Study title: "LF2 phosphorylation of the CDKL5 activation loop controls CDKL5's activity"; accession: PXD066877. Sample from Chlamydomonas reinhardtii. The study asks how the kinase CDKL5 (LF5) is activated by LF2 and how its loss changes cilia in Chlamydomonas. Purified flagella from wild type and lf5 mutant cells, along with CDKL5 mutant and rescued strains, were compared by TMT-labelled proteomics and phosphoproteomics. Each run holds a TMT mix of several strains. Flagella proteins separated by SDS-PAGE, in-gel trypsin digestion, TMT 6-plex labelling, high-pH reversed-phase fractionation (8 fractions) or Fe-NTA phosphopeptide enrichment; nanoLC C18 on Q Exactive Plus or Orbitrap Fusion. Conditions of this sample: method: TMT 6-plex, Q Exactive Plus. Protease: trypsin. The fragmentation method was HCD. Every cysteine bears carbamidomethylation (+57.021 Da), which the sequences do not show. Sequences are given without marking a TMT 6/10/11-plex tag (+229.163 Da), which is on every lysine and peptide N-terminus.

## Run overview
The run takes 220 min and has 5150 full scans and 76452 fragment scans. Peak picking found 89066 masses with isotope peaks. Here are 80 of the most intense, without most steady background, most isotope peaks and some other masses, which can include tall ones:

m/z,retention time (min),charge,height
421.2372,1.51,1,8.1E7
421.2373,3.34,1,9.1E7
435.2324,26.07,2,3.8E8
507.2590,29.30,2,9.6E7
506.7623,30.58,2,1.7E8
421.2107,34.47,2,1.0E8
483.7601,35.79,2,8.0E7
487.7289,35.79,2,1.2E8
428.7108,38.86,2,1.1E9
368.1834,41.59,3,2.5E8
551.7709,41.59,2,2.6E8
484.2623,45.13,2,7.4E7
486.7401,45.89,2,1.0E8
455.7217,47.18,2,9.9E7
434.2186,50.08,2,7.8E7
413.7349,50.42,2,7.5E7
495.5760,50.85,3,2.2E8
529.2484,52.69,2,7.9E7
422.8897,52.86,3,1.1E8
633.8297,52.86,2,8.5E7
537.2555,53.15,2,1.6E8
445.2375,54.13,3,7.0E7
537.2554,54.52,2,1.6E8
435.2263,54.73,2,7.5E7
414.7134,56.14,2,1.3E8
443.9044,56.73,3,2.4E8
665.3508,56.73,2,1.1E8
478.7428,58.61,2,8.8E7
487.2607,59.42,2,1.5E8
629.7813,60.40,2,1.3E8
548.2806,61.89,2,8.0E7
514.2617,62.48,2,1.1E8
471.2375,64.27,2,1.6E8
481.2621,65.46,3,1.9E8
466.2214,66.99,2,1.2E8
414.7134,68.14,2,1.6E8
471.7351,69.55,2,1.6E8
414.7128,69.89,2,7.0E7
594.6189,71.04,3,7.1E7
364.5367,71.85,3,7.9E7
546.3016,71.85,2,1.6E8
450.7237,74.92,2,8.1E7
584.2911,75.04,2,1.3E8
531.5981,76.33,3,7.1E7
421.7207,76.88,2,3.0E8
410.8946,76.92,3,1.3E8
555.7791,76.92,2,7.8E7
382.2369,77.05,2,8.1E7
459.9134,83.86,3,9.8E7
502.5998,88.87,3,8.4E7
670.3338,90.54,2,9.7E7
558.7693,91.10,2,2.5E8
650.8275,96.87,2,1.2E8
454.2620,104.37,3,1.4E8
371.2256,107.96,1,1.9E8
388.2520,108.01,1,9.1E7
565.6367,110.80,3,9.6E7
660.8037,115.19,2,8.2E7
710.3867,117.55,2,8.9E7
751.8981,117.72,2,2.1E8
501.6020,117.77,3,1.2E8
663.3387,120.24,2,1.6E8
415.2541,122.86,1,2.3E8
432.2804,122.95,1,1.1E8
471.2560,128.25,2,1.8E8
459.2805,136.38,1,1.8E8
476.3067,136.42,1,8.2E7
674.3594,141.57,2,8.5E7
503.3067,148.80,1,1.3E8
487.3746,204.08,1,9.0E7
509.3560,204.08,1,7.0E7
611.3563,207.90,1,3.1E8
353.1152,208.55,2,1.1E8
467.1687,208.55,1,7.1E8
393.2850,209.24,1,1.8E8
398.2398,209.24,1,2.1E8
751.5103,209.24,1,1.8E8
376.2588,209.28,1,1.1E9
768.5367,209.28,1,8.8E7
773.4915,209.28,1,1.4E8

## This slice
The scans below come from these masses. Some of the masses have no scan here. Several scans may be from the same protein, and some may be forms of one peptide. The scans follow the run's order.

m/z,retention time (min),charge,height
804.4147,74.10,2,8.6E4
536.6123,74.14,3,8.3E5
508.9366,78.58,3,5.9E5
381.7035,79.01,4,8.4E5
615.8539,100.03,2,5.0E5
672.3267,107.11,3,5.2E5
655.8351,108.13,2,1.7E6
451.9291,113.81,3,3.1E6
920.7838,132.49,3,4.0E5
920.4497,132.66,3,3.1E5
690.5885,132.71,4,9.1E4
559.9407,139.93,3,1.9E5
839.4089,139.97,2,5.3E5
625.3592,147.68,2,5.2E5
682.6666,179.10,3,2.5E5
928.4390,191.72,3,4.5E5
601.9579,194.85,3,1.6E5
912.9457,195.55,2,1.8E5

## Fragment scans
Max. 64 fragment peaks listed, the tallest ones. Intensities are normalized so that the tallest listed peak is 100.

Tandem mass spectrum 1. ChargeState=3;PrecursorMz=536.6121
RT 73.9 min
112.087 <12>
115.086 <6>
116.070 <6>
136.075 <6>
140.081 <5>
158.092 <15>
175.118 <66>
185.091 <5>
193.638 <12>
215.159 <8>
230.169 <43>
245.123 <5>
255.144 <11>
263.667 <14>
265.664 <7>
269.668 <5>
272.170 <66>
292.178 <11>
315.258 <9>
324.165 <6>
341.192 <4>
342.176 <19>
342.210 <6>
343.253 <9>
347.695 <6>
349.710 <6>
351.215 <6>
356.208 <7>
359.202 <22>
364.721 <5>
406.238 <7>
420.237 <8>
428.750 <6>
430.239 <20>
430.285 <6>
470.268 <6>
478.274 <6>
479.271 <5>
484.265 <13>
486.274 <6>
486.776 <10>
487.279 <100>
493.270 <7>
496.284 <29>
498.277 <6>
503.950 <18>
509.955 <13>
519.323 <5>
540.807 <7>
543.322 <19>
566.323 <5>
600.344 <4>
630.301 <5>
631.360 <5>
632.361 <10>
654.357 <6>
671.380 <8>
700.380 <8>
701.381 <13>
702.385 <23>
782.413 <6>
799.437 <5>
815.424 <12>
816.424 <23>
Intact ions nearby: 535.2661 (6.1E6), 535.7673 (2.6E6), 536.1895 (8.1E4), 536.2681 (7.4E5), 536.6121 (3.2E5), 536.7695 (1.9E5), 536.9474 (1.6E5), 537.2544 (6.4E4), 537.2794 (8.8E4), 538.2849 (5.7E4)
Suggested sequence: RAS[Phospho]GQQQLAPSR
Match confidence: 99%
Source protein: PAS domain-containing protein (CHLRE_07g319650v5, A0A2K3DIY3)
Labelled peaks: 112.087 R-NH3 immonium | 158.092 y1-NH3 | 175.118 y1 | 185.091 internal PS | 193.638 b1^2+ | 230.169 intact tag | 245.123 y2-NH3 | 263.667 b3-H3PO4^2+ | 292.178 b4-H3PO4^2+ | 341.192 y3-H2O | 342.176 y3-NH3 | 356.208 b5-H3PO4^2+ | 359.202 y3 | 420.237 b6-H3PO4^2+ | 430.239 y4 | 484.265 b7-H3PO4^2+ | 503.950 prec-H3PO4^3+ | 540.807 b8-H3PO4^2+ | 543.322 y5 | 654.357 y6-NH3 | 671.380 y6 | 782.413 y7-NH3 | 799.437 y7

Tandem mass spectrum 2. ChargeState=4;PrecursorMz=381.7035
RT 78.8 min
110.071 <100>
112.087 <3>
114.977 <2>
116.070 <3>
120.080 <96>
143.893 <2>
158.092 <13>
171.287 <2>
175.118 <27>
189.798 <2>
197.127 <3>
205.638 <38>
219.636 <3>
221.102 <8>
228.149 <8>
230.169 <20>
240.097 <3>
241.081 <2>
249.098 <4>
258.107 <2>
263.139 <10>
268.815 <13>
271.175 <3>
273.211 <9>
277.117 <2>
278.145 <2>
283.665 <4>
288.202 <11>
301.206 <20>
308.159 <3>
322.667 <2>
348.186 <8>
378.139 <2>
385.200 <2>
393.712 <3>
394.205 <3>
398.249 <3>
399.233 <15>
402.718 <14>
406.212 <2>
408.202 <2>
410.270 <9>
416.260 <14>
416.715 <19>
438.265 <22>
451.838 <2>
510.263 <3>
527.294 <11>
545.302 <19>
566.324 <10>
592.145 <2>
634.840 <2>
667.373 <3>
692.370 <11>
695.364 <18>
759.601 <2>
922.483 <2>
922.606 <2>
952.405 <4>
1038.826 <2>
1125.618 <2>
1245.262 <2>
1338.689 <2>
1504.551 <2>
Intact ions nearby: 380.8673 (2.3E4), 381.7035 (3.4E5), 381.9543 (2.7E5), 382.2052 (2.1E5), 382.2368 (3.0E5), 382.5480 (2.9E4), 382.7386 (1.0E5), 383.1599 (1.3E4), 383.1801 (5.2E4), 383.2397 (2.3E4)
Suggested sequence: AHQEHFEQIR
Match confidence: 99%
Source protein: Flagellar radial spoke protein 3 (RSP3, P12759)
Labelled peaks: 110.071 H immonium | 112.087 R-NH3 immonium | 120.080 F immonium | 158.092 y1-NH3 | 175.118 y1 | 219.636 b2^2+ | 230.169 intact tag | 240.097 internal QE-H2O | 258.107 internal QE | 271.175 y2-NH3 | 273.211 a1 | 277.117 internal FE | 278.145 b5^3+ | 283.665 b3^2+ | 288.202 y2 | 301.206 b1 | 348.186 b4^2+ | 398.249 y3-H2O | 399.233 y3-NH3 | 406.212 y6-H2O^2+ | 408.202 b5-NH3^2+ | 410.270 a2 | 416.260 y3 | 416.715 b5^2+ | 438.265 b2 | 527.294 y4-H2O | 545.302 y4 | 566.324 b3 | 667.373 a4 | 692.370 y5 | 695.364 b4

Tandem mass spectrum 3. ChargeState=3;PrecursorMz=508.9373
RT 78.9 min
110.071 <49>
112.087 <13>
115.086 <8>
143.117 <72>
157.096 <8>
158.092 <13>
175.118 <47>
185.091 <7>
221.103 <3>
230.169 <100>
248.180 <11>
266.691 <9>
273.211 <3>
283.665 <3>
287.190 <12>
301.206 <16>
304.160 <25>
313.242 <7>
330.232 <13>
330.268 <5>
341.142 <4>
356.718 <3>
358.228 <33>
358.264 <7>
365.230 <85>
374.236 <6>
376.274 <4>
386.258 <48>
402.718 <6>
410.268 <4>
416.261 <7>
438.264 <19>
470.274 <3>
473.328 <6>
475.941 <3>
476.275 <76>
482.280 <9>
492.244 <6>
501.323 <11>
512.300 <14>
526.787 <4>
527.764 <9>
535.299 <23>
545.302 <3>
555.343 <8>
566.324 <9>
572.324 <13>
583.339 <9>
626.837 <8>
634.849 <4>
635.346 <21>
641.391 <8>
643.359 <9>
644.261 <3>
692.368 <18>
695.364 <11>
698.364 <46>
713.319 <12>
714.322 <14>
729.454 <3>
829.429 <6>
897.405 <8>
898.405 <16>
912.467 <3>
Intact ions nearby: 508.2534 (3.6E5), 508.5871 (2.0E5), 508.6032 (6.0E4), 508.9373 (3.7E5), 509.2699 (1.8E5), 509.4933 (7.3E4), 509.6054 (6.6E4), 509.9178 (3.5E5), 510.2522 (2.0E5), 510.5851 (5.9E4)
Suggested sequence: AHQEHFEQIR as its M+1 isotope
Match confidence: 99%
Source protein: Flagellar radial spoke protein 3 (RSP3, P12759)
Labelled peaks: 110.071 H immonium | 112.087 R-NH3 immonium | 158.092 y1-NH3 | 175.118 y1 | 230.169 intact tag | 273.211 a1 | 283.665 b3^2+ | 301.206 b1 | 410.268 a2 | 416.261 y3 | 438.264 b2 | 545.302 y4 | 566.324 b3 | 692.368 y5 | 695.364 b4 | 829.429 y6

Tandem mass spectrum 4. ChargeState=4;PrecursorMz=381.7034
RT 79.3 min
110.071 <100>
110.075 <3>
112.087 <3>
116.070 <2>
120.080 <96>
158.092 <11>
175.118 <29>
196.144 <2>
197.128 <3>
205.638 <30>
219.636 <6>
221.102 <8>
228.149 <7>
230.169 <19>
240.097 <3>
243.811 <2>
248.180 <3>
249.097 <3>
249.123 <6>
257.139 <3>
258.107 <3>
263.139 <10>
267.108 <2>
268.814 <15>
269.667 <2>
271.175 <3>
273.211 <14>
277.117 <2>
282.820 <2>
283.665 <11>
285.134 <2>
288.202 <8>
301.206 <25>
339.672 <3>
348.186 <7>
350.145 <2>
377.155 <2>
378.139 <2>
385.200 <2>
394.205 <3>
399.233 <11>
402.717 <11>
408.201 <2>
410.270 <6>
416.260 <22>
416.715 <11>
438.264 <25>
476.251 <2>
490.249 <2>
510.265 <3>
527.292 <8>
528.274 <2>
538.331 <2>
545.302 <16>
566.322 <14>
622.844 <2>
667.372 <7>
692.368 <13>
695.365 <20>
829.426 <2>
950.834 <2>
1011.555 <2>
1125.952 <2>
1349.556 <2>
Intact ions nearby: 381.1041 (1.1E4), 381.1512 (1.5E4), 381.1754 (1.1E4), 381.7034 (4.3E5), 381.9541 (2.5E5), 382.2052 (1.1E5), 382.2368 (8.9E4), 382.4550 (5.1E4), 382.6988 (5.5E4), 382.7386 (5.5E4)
Same precursor as scan 2. The peaks in common include that scan's b4, b4^2+, b5^2+, y1, y2, y3, y4 and y5.
Suggested sequence: AHQEHFEQIR
Match confidence: 99%
Source protein: Flagellar radial spoke protein 3 (RSP3, P12759)
Labelled peaks: 110.071 H immonium | 112.087 R-NH3 immonium | 120.080 F immonium | 158.092 y1-NH3 | 175.118 y1 | 219.636 b2^2+ | 230.169 intact tag | 240.097 internal QE-H2O | 249.097 internal EH-H2O | 249.123 internal FE-CO | 257.139 internal HF-CO | 258.107 internal QE | 267.108 internal EH | 271.175 y2-NH3 | 273.211 a1 | 277.117 internal FE | 283.665 b3^2+ | 285.134 internal HF | 288.202 y2 | 301.206 b1 | 339.672 b4-NH3^2+ | 348.186 b4^2+ | 399.233 y3-NH3 | 408.201 b5-NH3^2+ | 410.270 a2 | 416.260 y3 | 416.715 b5^2+ | 438.264 b2 | 490.249 b6^2+ | 527.292 y4-H2O | 528.274 y4-NH3 | 538.331 a3 | 545.302 y4 | 566.322 b3 | 667.372 a4 | 692.368 y5 | 695.365 b4 | 829.426 y6

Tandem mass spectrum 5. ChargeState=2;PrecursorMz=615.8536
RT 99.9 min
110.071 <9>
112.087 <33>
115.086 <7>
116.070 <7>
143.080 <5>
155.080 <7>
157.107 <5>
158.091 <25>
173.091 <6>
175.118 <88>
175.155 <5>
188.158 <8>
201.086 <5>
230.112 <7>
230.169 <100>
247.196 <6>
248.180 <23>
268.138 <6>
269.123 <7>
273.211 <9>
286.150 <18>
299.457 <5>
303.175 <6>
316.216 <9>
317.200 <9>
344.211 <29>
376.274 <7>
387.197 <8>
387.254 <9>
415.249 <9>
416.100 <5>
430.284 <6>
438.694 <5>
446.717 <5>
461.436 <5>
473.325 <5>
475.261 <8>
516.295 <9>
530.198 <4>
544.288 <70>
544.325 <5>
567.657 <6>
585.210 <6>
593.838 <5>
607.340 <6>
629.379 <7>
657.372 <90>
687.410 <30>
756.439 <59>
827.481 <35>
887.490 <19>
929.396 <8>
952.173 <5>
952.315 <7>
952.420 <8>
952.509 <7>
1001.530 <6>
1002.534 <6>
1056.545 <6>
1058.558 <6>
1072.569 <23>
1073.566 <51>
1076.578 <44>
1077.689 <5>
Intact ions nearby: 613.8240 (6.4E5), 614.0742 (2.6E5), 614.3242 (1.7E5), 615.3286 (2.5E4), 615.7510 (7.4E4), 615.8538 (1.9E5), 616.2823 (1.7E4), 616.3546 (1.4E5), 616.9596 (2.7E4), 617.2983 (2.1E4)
Suggested sequence: NAELVATQR
Match confidence: 99%
Source protein: Flagellar radial spoke protein 3 (RSP3, P12759)
Labelled peaks: 112.087 R-NH3 immonium | 155.080 internal AT-H2O | 157.107 y1-H2O | 158.091 y1-NH3 | 173.091 internal AT | 175.118 y1 | 201.086 internal AE | 230.112 internal TQ | 230.169 intact tag | 286.150 y2-NH3 | 303.175 y2 | 316.216 a1 | 344.211 b1 | 387.197 y3-NH3 | 387.254 a2 | 415.249 b2 | 475.261 y4 | 516.295 a3 | 544.288 b3 | 607.340 prec-NH3^2+ | 629.379 a4 | 657.372 b4 | 687.410 y6 | 756.439 b5 | 827.481 b6 | 887.490 y8

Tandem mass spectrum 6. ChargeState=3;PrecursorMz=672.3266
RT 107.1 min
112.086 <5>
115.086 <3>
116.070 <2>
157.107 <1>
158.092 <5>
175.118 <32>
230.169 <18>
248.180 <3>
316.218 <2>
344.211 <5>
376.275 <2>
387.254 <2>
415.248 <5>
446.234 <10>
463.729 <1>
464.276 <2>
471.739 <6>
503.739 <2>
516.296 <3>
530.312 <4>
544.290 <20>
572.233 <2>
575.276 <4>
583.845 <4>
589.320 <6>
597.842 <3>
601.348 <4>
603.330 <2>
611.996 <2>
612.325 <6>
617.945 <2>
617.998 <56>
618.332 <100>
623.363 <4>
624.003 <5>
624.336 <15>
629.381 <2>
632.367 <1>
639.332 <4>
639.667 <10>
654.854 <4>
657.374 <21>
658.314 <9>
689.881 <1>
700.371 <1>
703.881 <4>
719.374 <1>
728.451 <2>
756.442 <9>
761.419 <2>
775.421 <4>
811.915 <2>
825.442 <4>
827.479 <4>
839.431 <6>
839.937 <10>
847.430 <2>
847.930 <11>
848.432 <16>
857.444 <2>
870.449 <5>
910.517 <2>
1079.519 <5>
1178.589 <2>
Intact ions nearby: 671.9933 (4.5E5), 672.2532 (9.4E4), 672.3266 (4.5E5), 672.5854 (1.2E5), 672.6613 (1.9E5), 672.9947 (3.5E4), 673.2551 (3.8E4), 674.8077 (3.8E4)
Suggested sequence: NAELVAT[Phospho]QRM[Oxidation]EAAER as its M+1 isotope
Match confidence: 99%
Source protein: Flagellar radial spoke protein 3 (RSP3, P12759)
Labelled peaks: 112.086 R-NH3 immonium | 157.107 y1-H2O | 158.092 y1-NH3 | 175.118 y1 | 230.169 intact tag | 316.218 a1 | 344.211 b1 | 387.254 a2 | 415.248 b2 | 446.234 y4 | 471.739 y8-CH4SO^2+ | 503.739 y8^2+ | 516.296 a3 | 544.290 b3 | 575.276 y5 | 597.842 b9-H3PO4^2+ | 629.381 a4 | 639.332 prec-H3PO4^3+ | 639.667 prec-H3PO4^3+ 13C | 657.374 b4 | 658.314 y6-CH4SO | 728.451 a5 | 756.442 b5 | 827.479 b6 | 910.517 b7-H3PO4

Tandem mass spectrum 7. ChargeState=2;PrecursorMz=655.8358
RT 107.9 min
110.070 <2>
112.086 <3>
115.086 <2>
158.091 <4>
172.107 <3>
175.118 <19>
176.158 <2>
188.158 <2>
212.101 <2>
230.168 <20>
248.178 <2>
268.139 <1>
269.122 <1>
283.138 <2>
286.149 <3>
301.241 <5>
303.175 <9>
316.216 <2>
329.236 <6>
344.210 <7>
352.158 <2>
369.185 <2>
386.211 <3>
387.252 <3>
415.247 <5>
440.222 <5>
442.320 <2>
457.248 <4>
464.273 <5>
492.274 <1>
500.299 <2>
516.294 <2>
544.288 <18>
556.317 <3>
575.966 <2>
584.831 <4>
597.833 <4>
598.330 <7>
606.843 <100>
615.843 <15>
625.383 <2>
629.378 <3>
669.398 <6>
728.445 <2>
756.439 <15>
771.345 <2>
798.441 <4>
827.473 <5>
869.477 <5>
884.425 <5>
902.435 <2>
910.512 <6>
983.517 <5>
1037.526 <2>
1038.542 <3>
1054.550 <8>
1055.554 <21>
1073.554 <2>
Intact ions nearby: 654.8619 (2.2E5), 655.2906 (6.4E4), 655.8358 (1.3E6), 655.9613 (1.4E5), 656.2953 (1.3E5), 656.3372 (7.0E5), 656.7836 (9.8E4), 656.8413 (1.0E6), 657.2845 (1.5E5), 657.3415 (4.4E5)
Relative to scan 5, the neutral mass is about 79.96 Da heavier. Shared peaks include scan 5's b1, b2, b3, b5, b6, y1 and y2.
Suggested sequence: NAELVAT[Phospho]QR
Match confidence: 99%
Source protein: Flagellar radial spoke protein 3 (RSP3, P12759)
Labelled peaks: 112.086 R-NH3 immonium | 158.091 y1-NH3 | 175.118 y1 | 230.168 intact tag | 286.149 y2-NH3 | 303.175 y2 | 316.216 a1 | 344.210 b1 | 386.211 y3-H3PO4 | 387.252 a2 | 415.247 b2 | 457.248 y4-H3PO4 | 516.294 a3 | 544.288 b3 | 556.317 y5-H3PO4 | 606.843 prec-H3PO4^2+ | 669.398 y6-H3PO4 | 728.445 a5 | 756.439 b5 | 798.441 y7-H3PO4 | 827.473 b6 | 869.477 y8-H3PO4 | 910.512 b7-H3PO4

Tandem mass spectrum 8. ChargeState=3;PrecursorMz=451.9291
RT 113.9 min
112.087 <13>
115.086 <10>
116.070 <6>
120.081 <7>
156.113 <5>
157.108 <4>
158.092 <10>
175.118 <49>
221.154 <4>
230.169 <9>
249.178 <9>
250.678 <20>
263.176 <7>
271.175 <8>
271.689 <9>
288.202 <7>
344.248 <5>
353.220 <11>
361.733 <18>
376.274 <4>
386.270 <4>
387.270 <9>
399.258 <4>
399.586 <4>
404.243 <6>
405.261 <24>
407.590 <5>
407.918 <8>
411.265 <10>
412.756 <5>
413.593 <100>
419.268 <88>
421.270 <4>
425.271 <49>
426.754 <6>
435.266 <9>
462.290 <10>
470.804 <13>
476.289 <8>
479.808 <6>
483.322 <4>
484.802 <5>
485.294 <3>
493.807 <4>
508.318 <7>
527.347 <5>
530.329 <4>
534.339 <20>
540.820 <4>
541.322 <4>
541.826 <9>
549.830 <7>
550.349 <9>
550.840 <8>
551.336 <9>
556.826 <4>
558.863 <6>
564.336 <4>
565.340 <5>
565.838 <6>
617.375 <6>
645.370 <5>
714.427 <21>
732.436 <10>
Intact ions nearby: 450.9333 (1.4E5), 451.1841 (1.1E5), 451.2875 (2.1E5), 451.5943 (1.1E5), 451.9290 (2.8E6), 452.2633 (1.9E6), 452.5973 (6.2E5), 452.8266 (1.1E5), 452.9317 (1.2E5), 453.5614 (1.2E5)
Suggested sequence: RRPT[Phospho]FVLR
Match confidence: 99%
Source protein: Flagellar radial spoke protein 3 (RSP3, P12759)
Labelled peaks: 112.087 R-NH3 immonium | 120.081 F immonium | 157.108 y1-H2O | 158.092 y1-NH3 | 175.118 y1 | 230.169 intact tag | 263.176 b2-NH3^2+ | 271.175 y2-NH3 | 271.689 b2^2+ | 288.202 y2 | 361.733 b4-H3PO4^2+ | 386.270 b1 | 387.270 y3 | 419.268 prec-H3PO4^3+ | 435.266 b5-H3PO4^2+ | 484.802 b6-H3PO4^2+ | 534.339 y4 | 617.375 y5-H3PO4 | 714.427 y6-H3PO4

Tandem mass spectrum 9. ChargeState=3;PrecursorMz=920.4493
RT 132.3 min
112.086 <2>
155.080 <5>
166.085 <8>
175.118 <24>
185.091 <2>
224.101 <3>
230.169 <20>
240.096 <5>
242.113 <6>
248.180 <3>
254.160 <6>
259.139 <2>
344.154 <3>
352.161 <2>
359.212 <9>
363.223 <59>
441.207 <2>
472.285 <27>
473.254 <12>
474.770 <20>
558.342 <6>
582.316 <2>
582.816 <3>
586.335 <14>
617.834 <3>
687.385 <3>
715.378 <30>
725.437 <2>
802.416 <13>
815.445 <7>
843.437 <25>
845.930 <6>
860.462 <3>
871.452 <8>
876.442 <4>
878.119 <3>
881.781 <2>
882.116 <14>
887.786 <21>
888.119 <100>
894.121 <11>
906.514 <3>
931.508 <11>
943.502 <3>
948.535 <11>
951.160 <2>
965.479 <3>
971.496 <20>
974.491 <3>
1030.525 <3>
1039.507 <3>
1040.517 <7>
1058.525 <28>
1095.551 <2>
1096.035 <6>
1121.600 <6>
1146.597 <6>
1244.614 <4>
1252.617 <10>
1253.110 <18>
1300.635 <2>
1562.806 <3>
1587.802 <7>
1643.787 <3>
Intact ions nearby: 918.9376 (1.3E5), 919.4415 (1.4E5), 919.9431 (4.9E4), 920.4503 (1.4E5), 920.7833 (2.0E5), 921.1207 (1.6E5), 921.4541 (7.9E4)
Suggested sequence: ENLEQQSPGSQAGSAPGS[Phospho]PRPSLR
Match confidence: 99%
Source protein: Carbonic anhydrase (CHLRE_13g607350v5, A0A2K3D1I6)
Labelled peaks: 112.086 R-NH3 immonium | 155.080 internal PG | 175.118 y1 | 185.091 internal SP | 224.101 internal SPG-H2O | 230.169 intact tag | 242.113 internal SPG | 254.160 internal PR | 344.154 internal QQS | 359.212 b1 | 363.223 y6^2+ | 441.207 internal QQSP | 472.285 y4 | 473.254 b2 | 474.770 y9-H3PO4^2+ | 558.342 a3 | 582.316 y12-H3PO4^2+ | 582.816 y12-H3PO4^2+ 13C | 586.335 b3 | 617.834 y13-H3PO4^2+ | 687.385 a4 | 715.378 b4 | 725.437 y6 | 802.416 y17-H3PO4^2+ | 815.445 a5 | 843.437 b5 | 845.930 y18-H3PO4^2+ | 887.786 prec-H3PO4^3+ | 943.502 a6 | 948.535 y9-H3PO4 | 971.496 b6 | 1030.525 a7 | 1040.517 b7-H2O | 1058.525 b7

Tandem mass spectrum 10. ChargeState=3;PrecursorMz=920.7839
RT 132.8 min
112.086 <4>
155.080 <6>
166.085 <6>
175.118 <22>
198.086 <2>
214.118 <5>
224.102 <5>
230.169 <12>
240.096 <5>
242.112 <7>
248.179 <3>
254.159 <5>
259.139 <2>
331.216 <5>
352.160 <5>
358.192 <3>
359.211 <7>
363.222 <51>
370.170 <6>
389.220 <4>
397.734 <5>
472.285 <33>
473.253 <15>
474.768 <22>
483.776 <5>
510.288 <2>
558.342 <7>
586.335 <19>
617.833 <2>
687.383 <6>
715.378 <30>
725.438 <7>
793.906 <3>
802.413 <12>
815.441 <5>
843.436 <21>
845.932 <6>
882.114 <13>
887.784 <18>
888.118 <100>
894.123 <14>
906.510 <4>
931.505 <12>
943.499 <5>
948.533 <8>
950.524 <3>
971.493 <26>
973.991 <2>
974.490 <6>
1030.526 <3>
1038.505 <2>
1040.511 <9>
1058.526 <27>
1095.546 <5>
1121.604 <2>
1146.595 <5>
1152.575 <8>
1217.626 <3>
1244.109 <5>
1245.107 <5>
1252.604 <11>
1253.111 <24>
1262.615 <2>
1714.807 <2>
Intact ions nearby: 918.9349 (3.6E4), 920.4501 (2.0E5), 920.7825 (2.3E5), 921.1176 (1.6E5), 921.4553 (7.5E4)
Suggested sequence: ENLEQQSPGSQAGSAPGS[Phospho]PRPSLR as its M+1 isotope
Match confidence: 99%
Source protein: Carbonic anhydrase (CHLRE_13g607350v5, A0A2K3D1I6)
Labelled peaks: 112.086 R-NH3 immonium | 155.080 internal PG | 175.118 y1 | 224.102 internal SPG-H2O | 230.169 intact tag | 242.112 internal SPG | 254.159 internal PR | 331.216 a1 | 359.211 b1 | 363.222 y6^2+ | 370.170 internal QSPG | 397.734 y7-H3PO4^2+ | 472.285 y4 | 473.253 b2 | 474.768 y9-H3PO4^2+ | 510.288 y10-H3PO4^2+ | 558.342 a3 | 586.335 b3 | 617.833 y13-H3PO4^2+ | 687.383 a4 | 715.378 b4 | 725.438 y6 | 802.413 y17-H3PO4^2+ | 815.441 a5 | 843.436 b5 | 845.932 y18-H3PO4^2+ | 887.784 prec-H3PO4^3+ | 888.118 prec-H3PO4^3+ 13C | 943.499 a6 | 948.533 y9-H3PO4 | 971.493 b6 | 973.991 y20-H3PO4^2+ | 974.490 y20-H3PO4^2+ 13C | 1030.526 a7 | 1038.505 y21-H3PO4^2+ | 1040.511 b7-H2O | 1058.526 b7 | 1244.109 b23-H3PO4^2+

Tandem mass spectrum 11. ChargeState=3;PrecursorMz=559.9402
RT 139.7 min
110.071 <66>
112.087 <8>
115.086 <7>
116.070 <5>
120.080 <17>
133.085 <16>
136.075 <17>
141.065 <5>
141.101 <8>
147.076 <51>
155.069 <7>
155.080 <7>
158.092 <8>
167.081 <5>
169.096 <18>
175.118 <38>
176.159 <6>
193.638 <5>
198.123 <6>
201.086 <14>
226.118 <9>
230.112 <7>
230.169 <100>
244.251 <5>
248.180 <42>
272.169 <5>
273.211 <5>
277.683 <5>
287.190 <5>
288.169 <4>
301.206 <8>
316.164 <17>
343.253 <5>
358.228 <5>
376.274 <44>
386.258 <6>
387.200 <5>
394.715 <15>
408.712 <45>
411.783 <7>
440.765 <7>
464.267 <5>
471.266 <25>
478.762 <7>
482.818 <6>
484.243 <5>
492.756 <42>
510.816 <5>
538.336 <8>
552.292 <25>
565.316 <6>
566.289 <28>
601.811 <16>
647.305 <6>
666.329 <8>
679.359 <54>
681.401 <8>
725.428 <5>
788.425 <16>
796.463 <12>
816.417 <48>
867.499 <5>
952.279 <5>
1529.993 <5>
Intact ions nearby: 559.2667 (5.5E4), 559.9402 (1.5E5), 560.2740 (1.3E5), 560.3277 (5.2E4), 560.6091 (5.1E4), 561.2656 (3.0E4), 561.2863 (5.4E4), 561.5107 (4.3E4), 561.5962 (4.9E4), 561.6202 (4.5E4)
Suggested sequence: AYTNHPAFAEAEGA
Match confidence: 99%
Source protein: Flagellar radial spoke protein 3 (RSP3, P12759)
Labelled peaks: 110.071 H immonium | 120.080 F immonium | 136.075 Y immonium | 141.101 internal PA-CO | 147.076 y2 | 169.096 internal PA | 201.086 internal AE | 230.169 intact tag | 273.211 a1 | 301.206 b1 | 316.164 internal PAF | 387.200 internal PAFA | 408.712 b5^2+ | 464.267 b2 | 484.243 b7-NH3^2+ | 492.756 b7^2+ | 565.316 b3 | 566.289 b8^2+ | 601.811 b9^2+ | 666.329 b10^2+ | 679.359 b4 | 788.425 a5 | 816.417 b5

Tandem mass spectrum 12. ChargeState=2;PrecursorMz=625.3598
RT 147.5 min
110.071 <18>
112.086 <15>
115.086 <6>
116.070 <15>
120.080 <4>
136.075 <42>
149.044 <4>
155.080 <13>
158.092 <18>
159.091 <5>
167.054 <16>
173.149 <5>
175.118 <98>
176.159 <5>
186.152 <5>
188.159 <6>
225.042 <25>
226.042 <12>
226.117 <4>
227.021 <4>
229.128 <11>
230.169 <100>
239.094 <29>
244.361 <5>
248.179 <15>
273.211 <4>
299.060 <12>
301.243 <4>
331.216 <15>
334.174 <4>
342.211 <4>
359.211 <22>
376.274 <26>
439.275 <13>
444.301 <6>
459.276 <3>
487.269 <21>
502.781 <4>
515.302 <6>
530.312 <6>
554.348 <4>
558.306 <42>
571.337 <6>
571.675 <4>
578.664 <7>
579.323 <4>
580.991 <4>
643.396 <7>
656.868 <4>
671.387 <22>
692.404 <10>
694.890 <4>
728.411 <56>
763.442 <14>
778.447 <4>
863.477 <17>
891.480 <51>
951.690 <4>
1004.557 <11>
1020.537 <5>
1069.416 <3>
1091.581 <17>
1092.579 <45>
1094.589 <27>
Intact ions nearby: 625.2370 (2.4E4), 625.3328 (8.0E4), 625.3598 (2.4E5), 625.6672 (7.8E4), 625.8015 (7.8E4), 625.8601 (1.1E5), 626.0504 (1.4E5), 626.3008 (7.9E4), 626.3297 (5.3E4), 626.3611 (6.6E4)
Suggested sequence: EQAIGYLAR
Match confidence: 99%
Source protein: Flagellar radial spoke protein 3 (RSP3, P12759)
Labelled peaks: 112.086 R-NH3 immonium | 136.075 Y immonium | 158.092 y1-NH3 | 175.118 y1 | 229.128 y2-NH3 | 230.169 intact tag | 331.216 a1 | 334.174 internal IGY | 342.211 y3-NH3 | 359.211 b1 | 459.276 a2 | 487.269 b2 | 530.312 a3 | 558.306 b3 | 579.323 y5 | 643.396 a4 | 671.387 b4 | 692.404 y6 | 728.411 b5 | 763.442 y7 | 863.477 a6 | 891.480 b6 | 1004.557 b7

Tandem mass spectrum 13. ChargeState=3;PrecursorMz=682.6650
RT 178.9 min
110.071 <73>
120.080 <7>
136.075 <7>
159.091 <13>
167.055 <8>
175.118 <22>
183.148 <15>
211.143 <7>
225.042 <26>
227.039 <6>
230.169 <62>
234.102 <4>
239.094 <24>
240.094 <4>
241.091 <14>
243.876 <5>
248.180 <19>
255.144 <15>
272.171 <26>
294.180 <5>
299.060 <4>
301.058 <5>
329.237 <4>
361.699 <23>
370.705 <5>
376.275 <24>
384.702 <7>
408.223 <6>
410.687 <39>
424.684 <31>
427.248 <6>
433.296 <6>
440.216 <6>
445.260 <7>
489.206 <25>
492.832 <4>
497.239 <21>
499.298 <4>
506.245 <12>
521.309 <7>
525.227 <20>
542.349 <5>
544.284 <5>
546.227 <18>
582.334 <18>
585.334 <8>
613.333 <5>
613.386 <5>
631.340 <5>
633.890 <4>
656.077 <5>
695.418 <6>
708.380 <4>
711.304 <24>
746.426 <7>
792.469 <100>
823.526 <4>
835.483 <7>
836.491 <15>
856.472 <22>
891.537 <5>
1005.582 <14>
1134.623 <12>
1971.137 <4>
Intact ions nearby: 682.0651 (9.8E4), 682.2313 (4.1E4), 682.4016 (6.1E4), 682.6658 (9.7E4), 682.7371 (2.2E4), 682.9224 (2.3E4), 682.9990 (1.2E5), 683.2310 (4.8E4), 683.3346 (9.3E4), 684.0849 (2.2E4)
Suggested sequence: S[Phospho]GAWHENVPIM[Oxidation]NIPR
Match confidence: 99%
Source protein: Uncharacterized protein (CHLRE_03g205697v5, A0A2K3DZT4)
Labelled peaks: 110.071 H immonium | 159.091 W immonium | 175.118 y1 | 230.169 intact tag | 255.144 y2-NH3 | 272.171 y2 | 424.684 b5^2+ | 427.248 b3-H3PO4 | 440.216 b6-H3PO4^2+ | 489.206 b6^2+ | 499.298 y4 | 525.227 b3 | 546.227 b7^2+ | 582.334 y5-CH4SO | 613.333 b4-H3PO4 | 695.418 y6-CH4SO | 711.304 b4 | 792.469 y7-CH4SO | 856.472 y7 | 891.537 y8-CH4SO | 1005.582 y9-CH4SO | 1134.623 y10-CH4SO

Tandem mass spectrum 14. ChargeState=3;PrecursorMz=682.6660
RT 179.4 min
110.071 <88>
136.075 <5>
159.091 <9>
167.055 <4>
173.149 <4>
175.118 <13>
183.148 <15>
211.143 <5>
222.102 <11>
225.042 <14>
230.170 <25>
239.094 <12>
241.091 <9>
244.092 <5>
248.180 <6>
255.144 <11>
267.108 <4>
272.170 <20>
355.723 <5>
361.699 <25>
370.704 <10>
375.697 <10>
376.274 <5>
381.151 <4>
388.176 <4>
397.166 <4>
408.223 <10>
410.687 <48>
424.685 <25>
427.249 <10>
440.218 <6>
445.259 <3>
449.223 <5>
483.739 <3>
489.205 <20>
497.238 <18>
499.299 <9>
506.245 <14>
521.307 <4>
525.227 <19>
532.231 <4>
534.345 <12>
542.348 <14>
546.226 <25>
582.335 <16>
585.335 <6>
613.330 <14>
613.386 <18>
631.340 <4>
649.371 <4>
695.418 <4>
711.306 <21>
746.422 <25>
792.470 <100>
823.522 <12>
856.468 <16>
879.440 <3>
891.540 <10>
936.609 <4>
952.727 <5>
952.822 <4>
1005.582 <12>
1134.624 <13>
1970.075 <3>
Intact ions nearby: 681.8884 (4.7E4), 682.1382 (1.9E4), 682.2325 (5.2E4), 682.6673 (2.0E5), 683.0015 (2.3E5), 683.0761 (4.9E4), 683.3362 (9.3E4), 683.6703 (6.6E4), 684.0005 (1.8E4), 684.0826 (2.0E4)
Same precursor as scan 13. Shared peaks include that scan's b4, b5^2+, b6^2+, b7^2+, y1, y2, y4 and y7.
Suggested sequence: S[Phospho]GAWHENVPIM[Oxidation]NIPR
Match confidence: 99%
Source protein: Uncharacterized protein (CHLRE_03g205697v5, A0A2K3DZT4)
Labelled peaks: 110.071 H immonium | 159.091 W immonium | 175.118 y1 | 230.170 intact tag | 255.144 y2-NH3 | 272.170 y2 | 375.697 b5-H3PO4^2+ | 381.151 internal HEN | 397.166 b1 | 424.685 b5^2+ | 427.249 b3-H3PO4 | 440.218 b6-H3PO4^2+ | 489.205 b6^2+ | 499.299 y4 | 525.227 b3 | 546.226 b7^2+ | 582.335 y5-CH4SO | 613.330 b4-H3PO4 | 695.418 y6-CH4SO | 711.306 b4 | 792.470 y7-CH4SO | 856.468 y7 | 891.540 y8-CH4SO | 1005.582 y9-CH4SO | 1134.624 y10-CH4SO

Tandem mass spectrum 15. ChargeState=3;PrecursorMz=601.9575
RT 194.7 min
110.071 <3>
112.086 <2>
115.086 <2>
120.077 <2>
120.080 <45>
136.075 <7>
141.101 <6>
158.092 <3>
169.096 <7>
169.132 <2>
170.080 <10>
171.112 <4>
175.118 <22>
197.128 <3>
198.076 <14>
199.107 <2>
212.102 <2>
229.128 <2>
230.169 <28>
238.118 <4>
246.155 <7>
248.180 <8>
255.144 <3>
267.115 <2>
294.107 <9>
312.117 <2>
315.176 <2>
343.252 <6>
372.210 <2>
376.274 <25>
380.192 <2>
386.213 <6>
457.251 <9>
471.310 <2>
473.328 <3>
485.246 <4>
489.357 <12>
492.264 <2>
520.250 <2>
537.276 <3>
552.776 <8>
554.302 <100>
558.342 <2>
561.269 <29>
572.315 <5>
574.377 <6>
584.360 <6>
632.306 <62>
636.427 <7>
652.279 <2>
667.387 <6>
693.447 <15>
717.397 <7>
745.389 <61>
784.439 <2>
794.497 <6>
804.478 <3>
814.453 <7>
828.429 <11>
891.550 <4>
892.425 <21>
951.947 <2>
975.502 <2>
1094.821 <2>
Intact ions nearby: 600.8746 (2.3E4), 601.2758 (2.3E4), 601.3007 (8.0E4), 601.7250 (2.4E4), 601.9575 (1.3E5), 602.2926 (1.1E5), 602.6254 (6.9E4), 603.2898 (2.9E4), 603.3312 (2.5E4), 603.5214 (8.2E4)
Suggested sequence: DTDAIM[Oxidation]FLPAAS[Phospho]AR
Match confidence: 99%
Source protein: Nephrocystin 3-like N-terminal domain-containing protein (CHLRE_05g236250v5, A0A2K3DSS7)
Labelled peaks: 112.086 R-NH3 immonium | 120.080 F immonium | 141.101 internal PA-CO | 158.092 y1-NH3 | 169.096 internal PA | 175.118 y1 | 198.076 y3-H2O^2+ | 229.128 y2-NH3 | 230.169 intact tag | 246.155 y2 | 315.176 y3-H3PO4 | 386.213 y4-H3PO4 | 457.251 y5-H3PO4 | 554.302 y6-H3PO4 | 561.269 b3 | 632.306 b4 | 652.279 y6 | 667.387 y7-H3PO4 | 717.397 a5 | 745.389 b5 | 814.453 y8-H3PO4 | 828.429 b6-CH4SO | 892.425 b6

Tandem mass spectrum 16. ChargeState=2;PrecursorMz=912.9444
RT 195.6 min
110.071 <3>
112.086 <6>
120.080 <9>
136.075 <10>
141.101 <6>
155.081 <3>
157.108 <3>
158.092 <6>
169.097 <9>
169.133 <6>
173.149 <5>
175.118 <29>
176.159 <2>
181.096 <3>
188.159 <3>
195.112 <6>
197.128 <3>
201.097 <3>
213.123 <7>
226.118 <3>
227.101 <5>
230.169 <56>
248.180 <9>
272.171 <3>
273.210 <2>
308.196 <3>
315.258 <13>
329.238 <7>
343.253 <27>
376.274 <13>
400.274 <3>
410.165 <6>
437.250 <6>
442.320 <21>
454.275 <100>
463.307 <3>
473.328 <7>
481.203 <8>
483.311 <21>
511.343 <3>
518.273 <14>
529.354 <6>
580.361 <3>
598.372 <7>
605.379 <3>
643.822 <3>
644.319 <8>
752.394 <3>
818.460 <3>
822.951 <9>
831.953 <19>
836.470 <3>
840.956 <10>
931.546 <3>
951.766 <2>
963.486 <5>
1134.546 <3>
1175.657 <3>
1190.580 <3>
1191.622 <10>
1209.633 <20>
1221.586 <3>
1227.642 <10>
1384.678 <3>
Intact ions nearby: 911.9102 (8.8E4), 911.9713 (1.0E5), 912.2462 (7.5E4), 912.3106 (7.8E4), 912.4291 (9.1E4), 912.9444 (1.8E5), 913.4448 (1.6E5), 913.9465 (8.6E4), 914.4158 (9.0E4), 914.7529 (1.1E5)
Suggested sequence: LVSS[Phospho]GYIYDPVM[Oxidation]R
Match confidence: 80%
Source protein: Flagellar radial spoke protein 3 (RSP3, P12759), if the peptide is right
Labelled peaks: 112.086 R-NH3 immonium | 136.075 Y immonium | 157.108 y1-H2O | 158.092 y1-NH3 | 175.118 y1 | 230.169 intact tag | 315.258 a1 | 343.253 b1 | 442.320 b2 | 454.275 y4-CH4SO | 511.343 b3-H2O | 518.273 y4 | 529.354 b3 | 598.372 b4-H3PO4 | 818.460 b6-H3PO4 | 931.546 b7-H3PO4 | 1209.633 b9-H3PO4

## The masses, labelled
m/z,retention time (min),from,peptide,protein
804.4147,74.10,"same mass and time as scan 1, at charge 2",RAS[Phospho]GQQQLAPSR,PAS domain-containing protein (A0A2K3DIY3)
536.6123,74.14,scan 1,RAS[Phospho]GQQQLAPSR,PAS domain-containing protein (A0A2K3DIY3)
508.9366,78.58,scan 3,AHQEHFEQIR as its M+1 isotope,RSP3
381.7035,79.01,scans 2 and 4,AHQEHFEQIR,RSP3
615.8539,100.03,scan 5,NAELVATQR,RSP3
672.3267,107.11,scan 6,NAELVAT[Phospho]QRM[Oxidation]EAAER as its M+1 isotope,RSP3
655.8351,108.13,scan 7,NAELVAT[Phospho]QR,RSP3
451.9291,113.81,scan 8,RRPT[Phospho]FVLR,RSP3
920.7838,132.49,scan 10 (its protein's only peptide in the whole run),ENLEQQSPGSQAGSAPGS[Phospho]PRPSLR as its M+1 isotope,Carbonic anhydrase (A0A2K3D1I6) (rests on one peptide)
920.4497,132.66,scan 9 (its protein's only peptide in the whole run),ENLEQQSPGSQAGSAPGS[Phospho]PRPSLR,Carbonic anhydrase (A0A2K3D1I6) (rests on one peptide)
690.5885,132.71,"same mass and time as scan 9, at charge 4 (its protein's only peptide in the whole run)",ENLEQQSPGSQAGSAPGS[Phospho]PRPSLR,Carbonic anhydrase (A0A2K3D1I6) (rests on one peptide)
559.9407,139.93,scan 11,AYTNHPAFAEAEGA,RSP3
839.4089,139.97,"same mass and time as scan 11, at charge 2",AYTNHPAFAEAEGA,RSP3
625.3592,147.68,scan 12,EQAIGYLAR,RSP3
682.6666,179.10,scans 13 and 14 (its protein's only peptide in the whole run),S[Phospho]GAWHENVPIM[Oxidation]NIPR,Uncharacterized protein (A0A2K3DZT4) (rests on one peptide)
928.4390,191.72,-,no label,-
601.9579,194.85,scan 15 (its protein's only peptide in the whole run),DTDAIM[Oxidation]FLPAAS[Phospho]AR,Nephrocystin 3-like N-terminal domain-containing protein (A0A2K3DSS7) (rests on one peptide)
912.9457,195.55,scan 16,LVSS[Phospho]GYIYDPVM[Oxidation]R (uncertain),"RSP3, if the peptide is right"

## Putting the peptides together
- Scans 2, 3, 4, 5, 6, 7, 8, 11 and 12: 6 peptides of Flagellar radial spoke protein 3 (RSP3, P12759). These scans cover residues 188-212, 284-292, 353-360 and 503-516 of its 516 residues. Scan 16 may belong here too.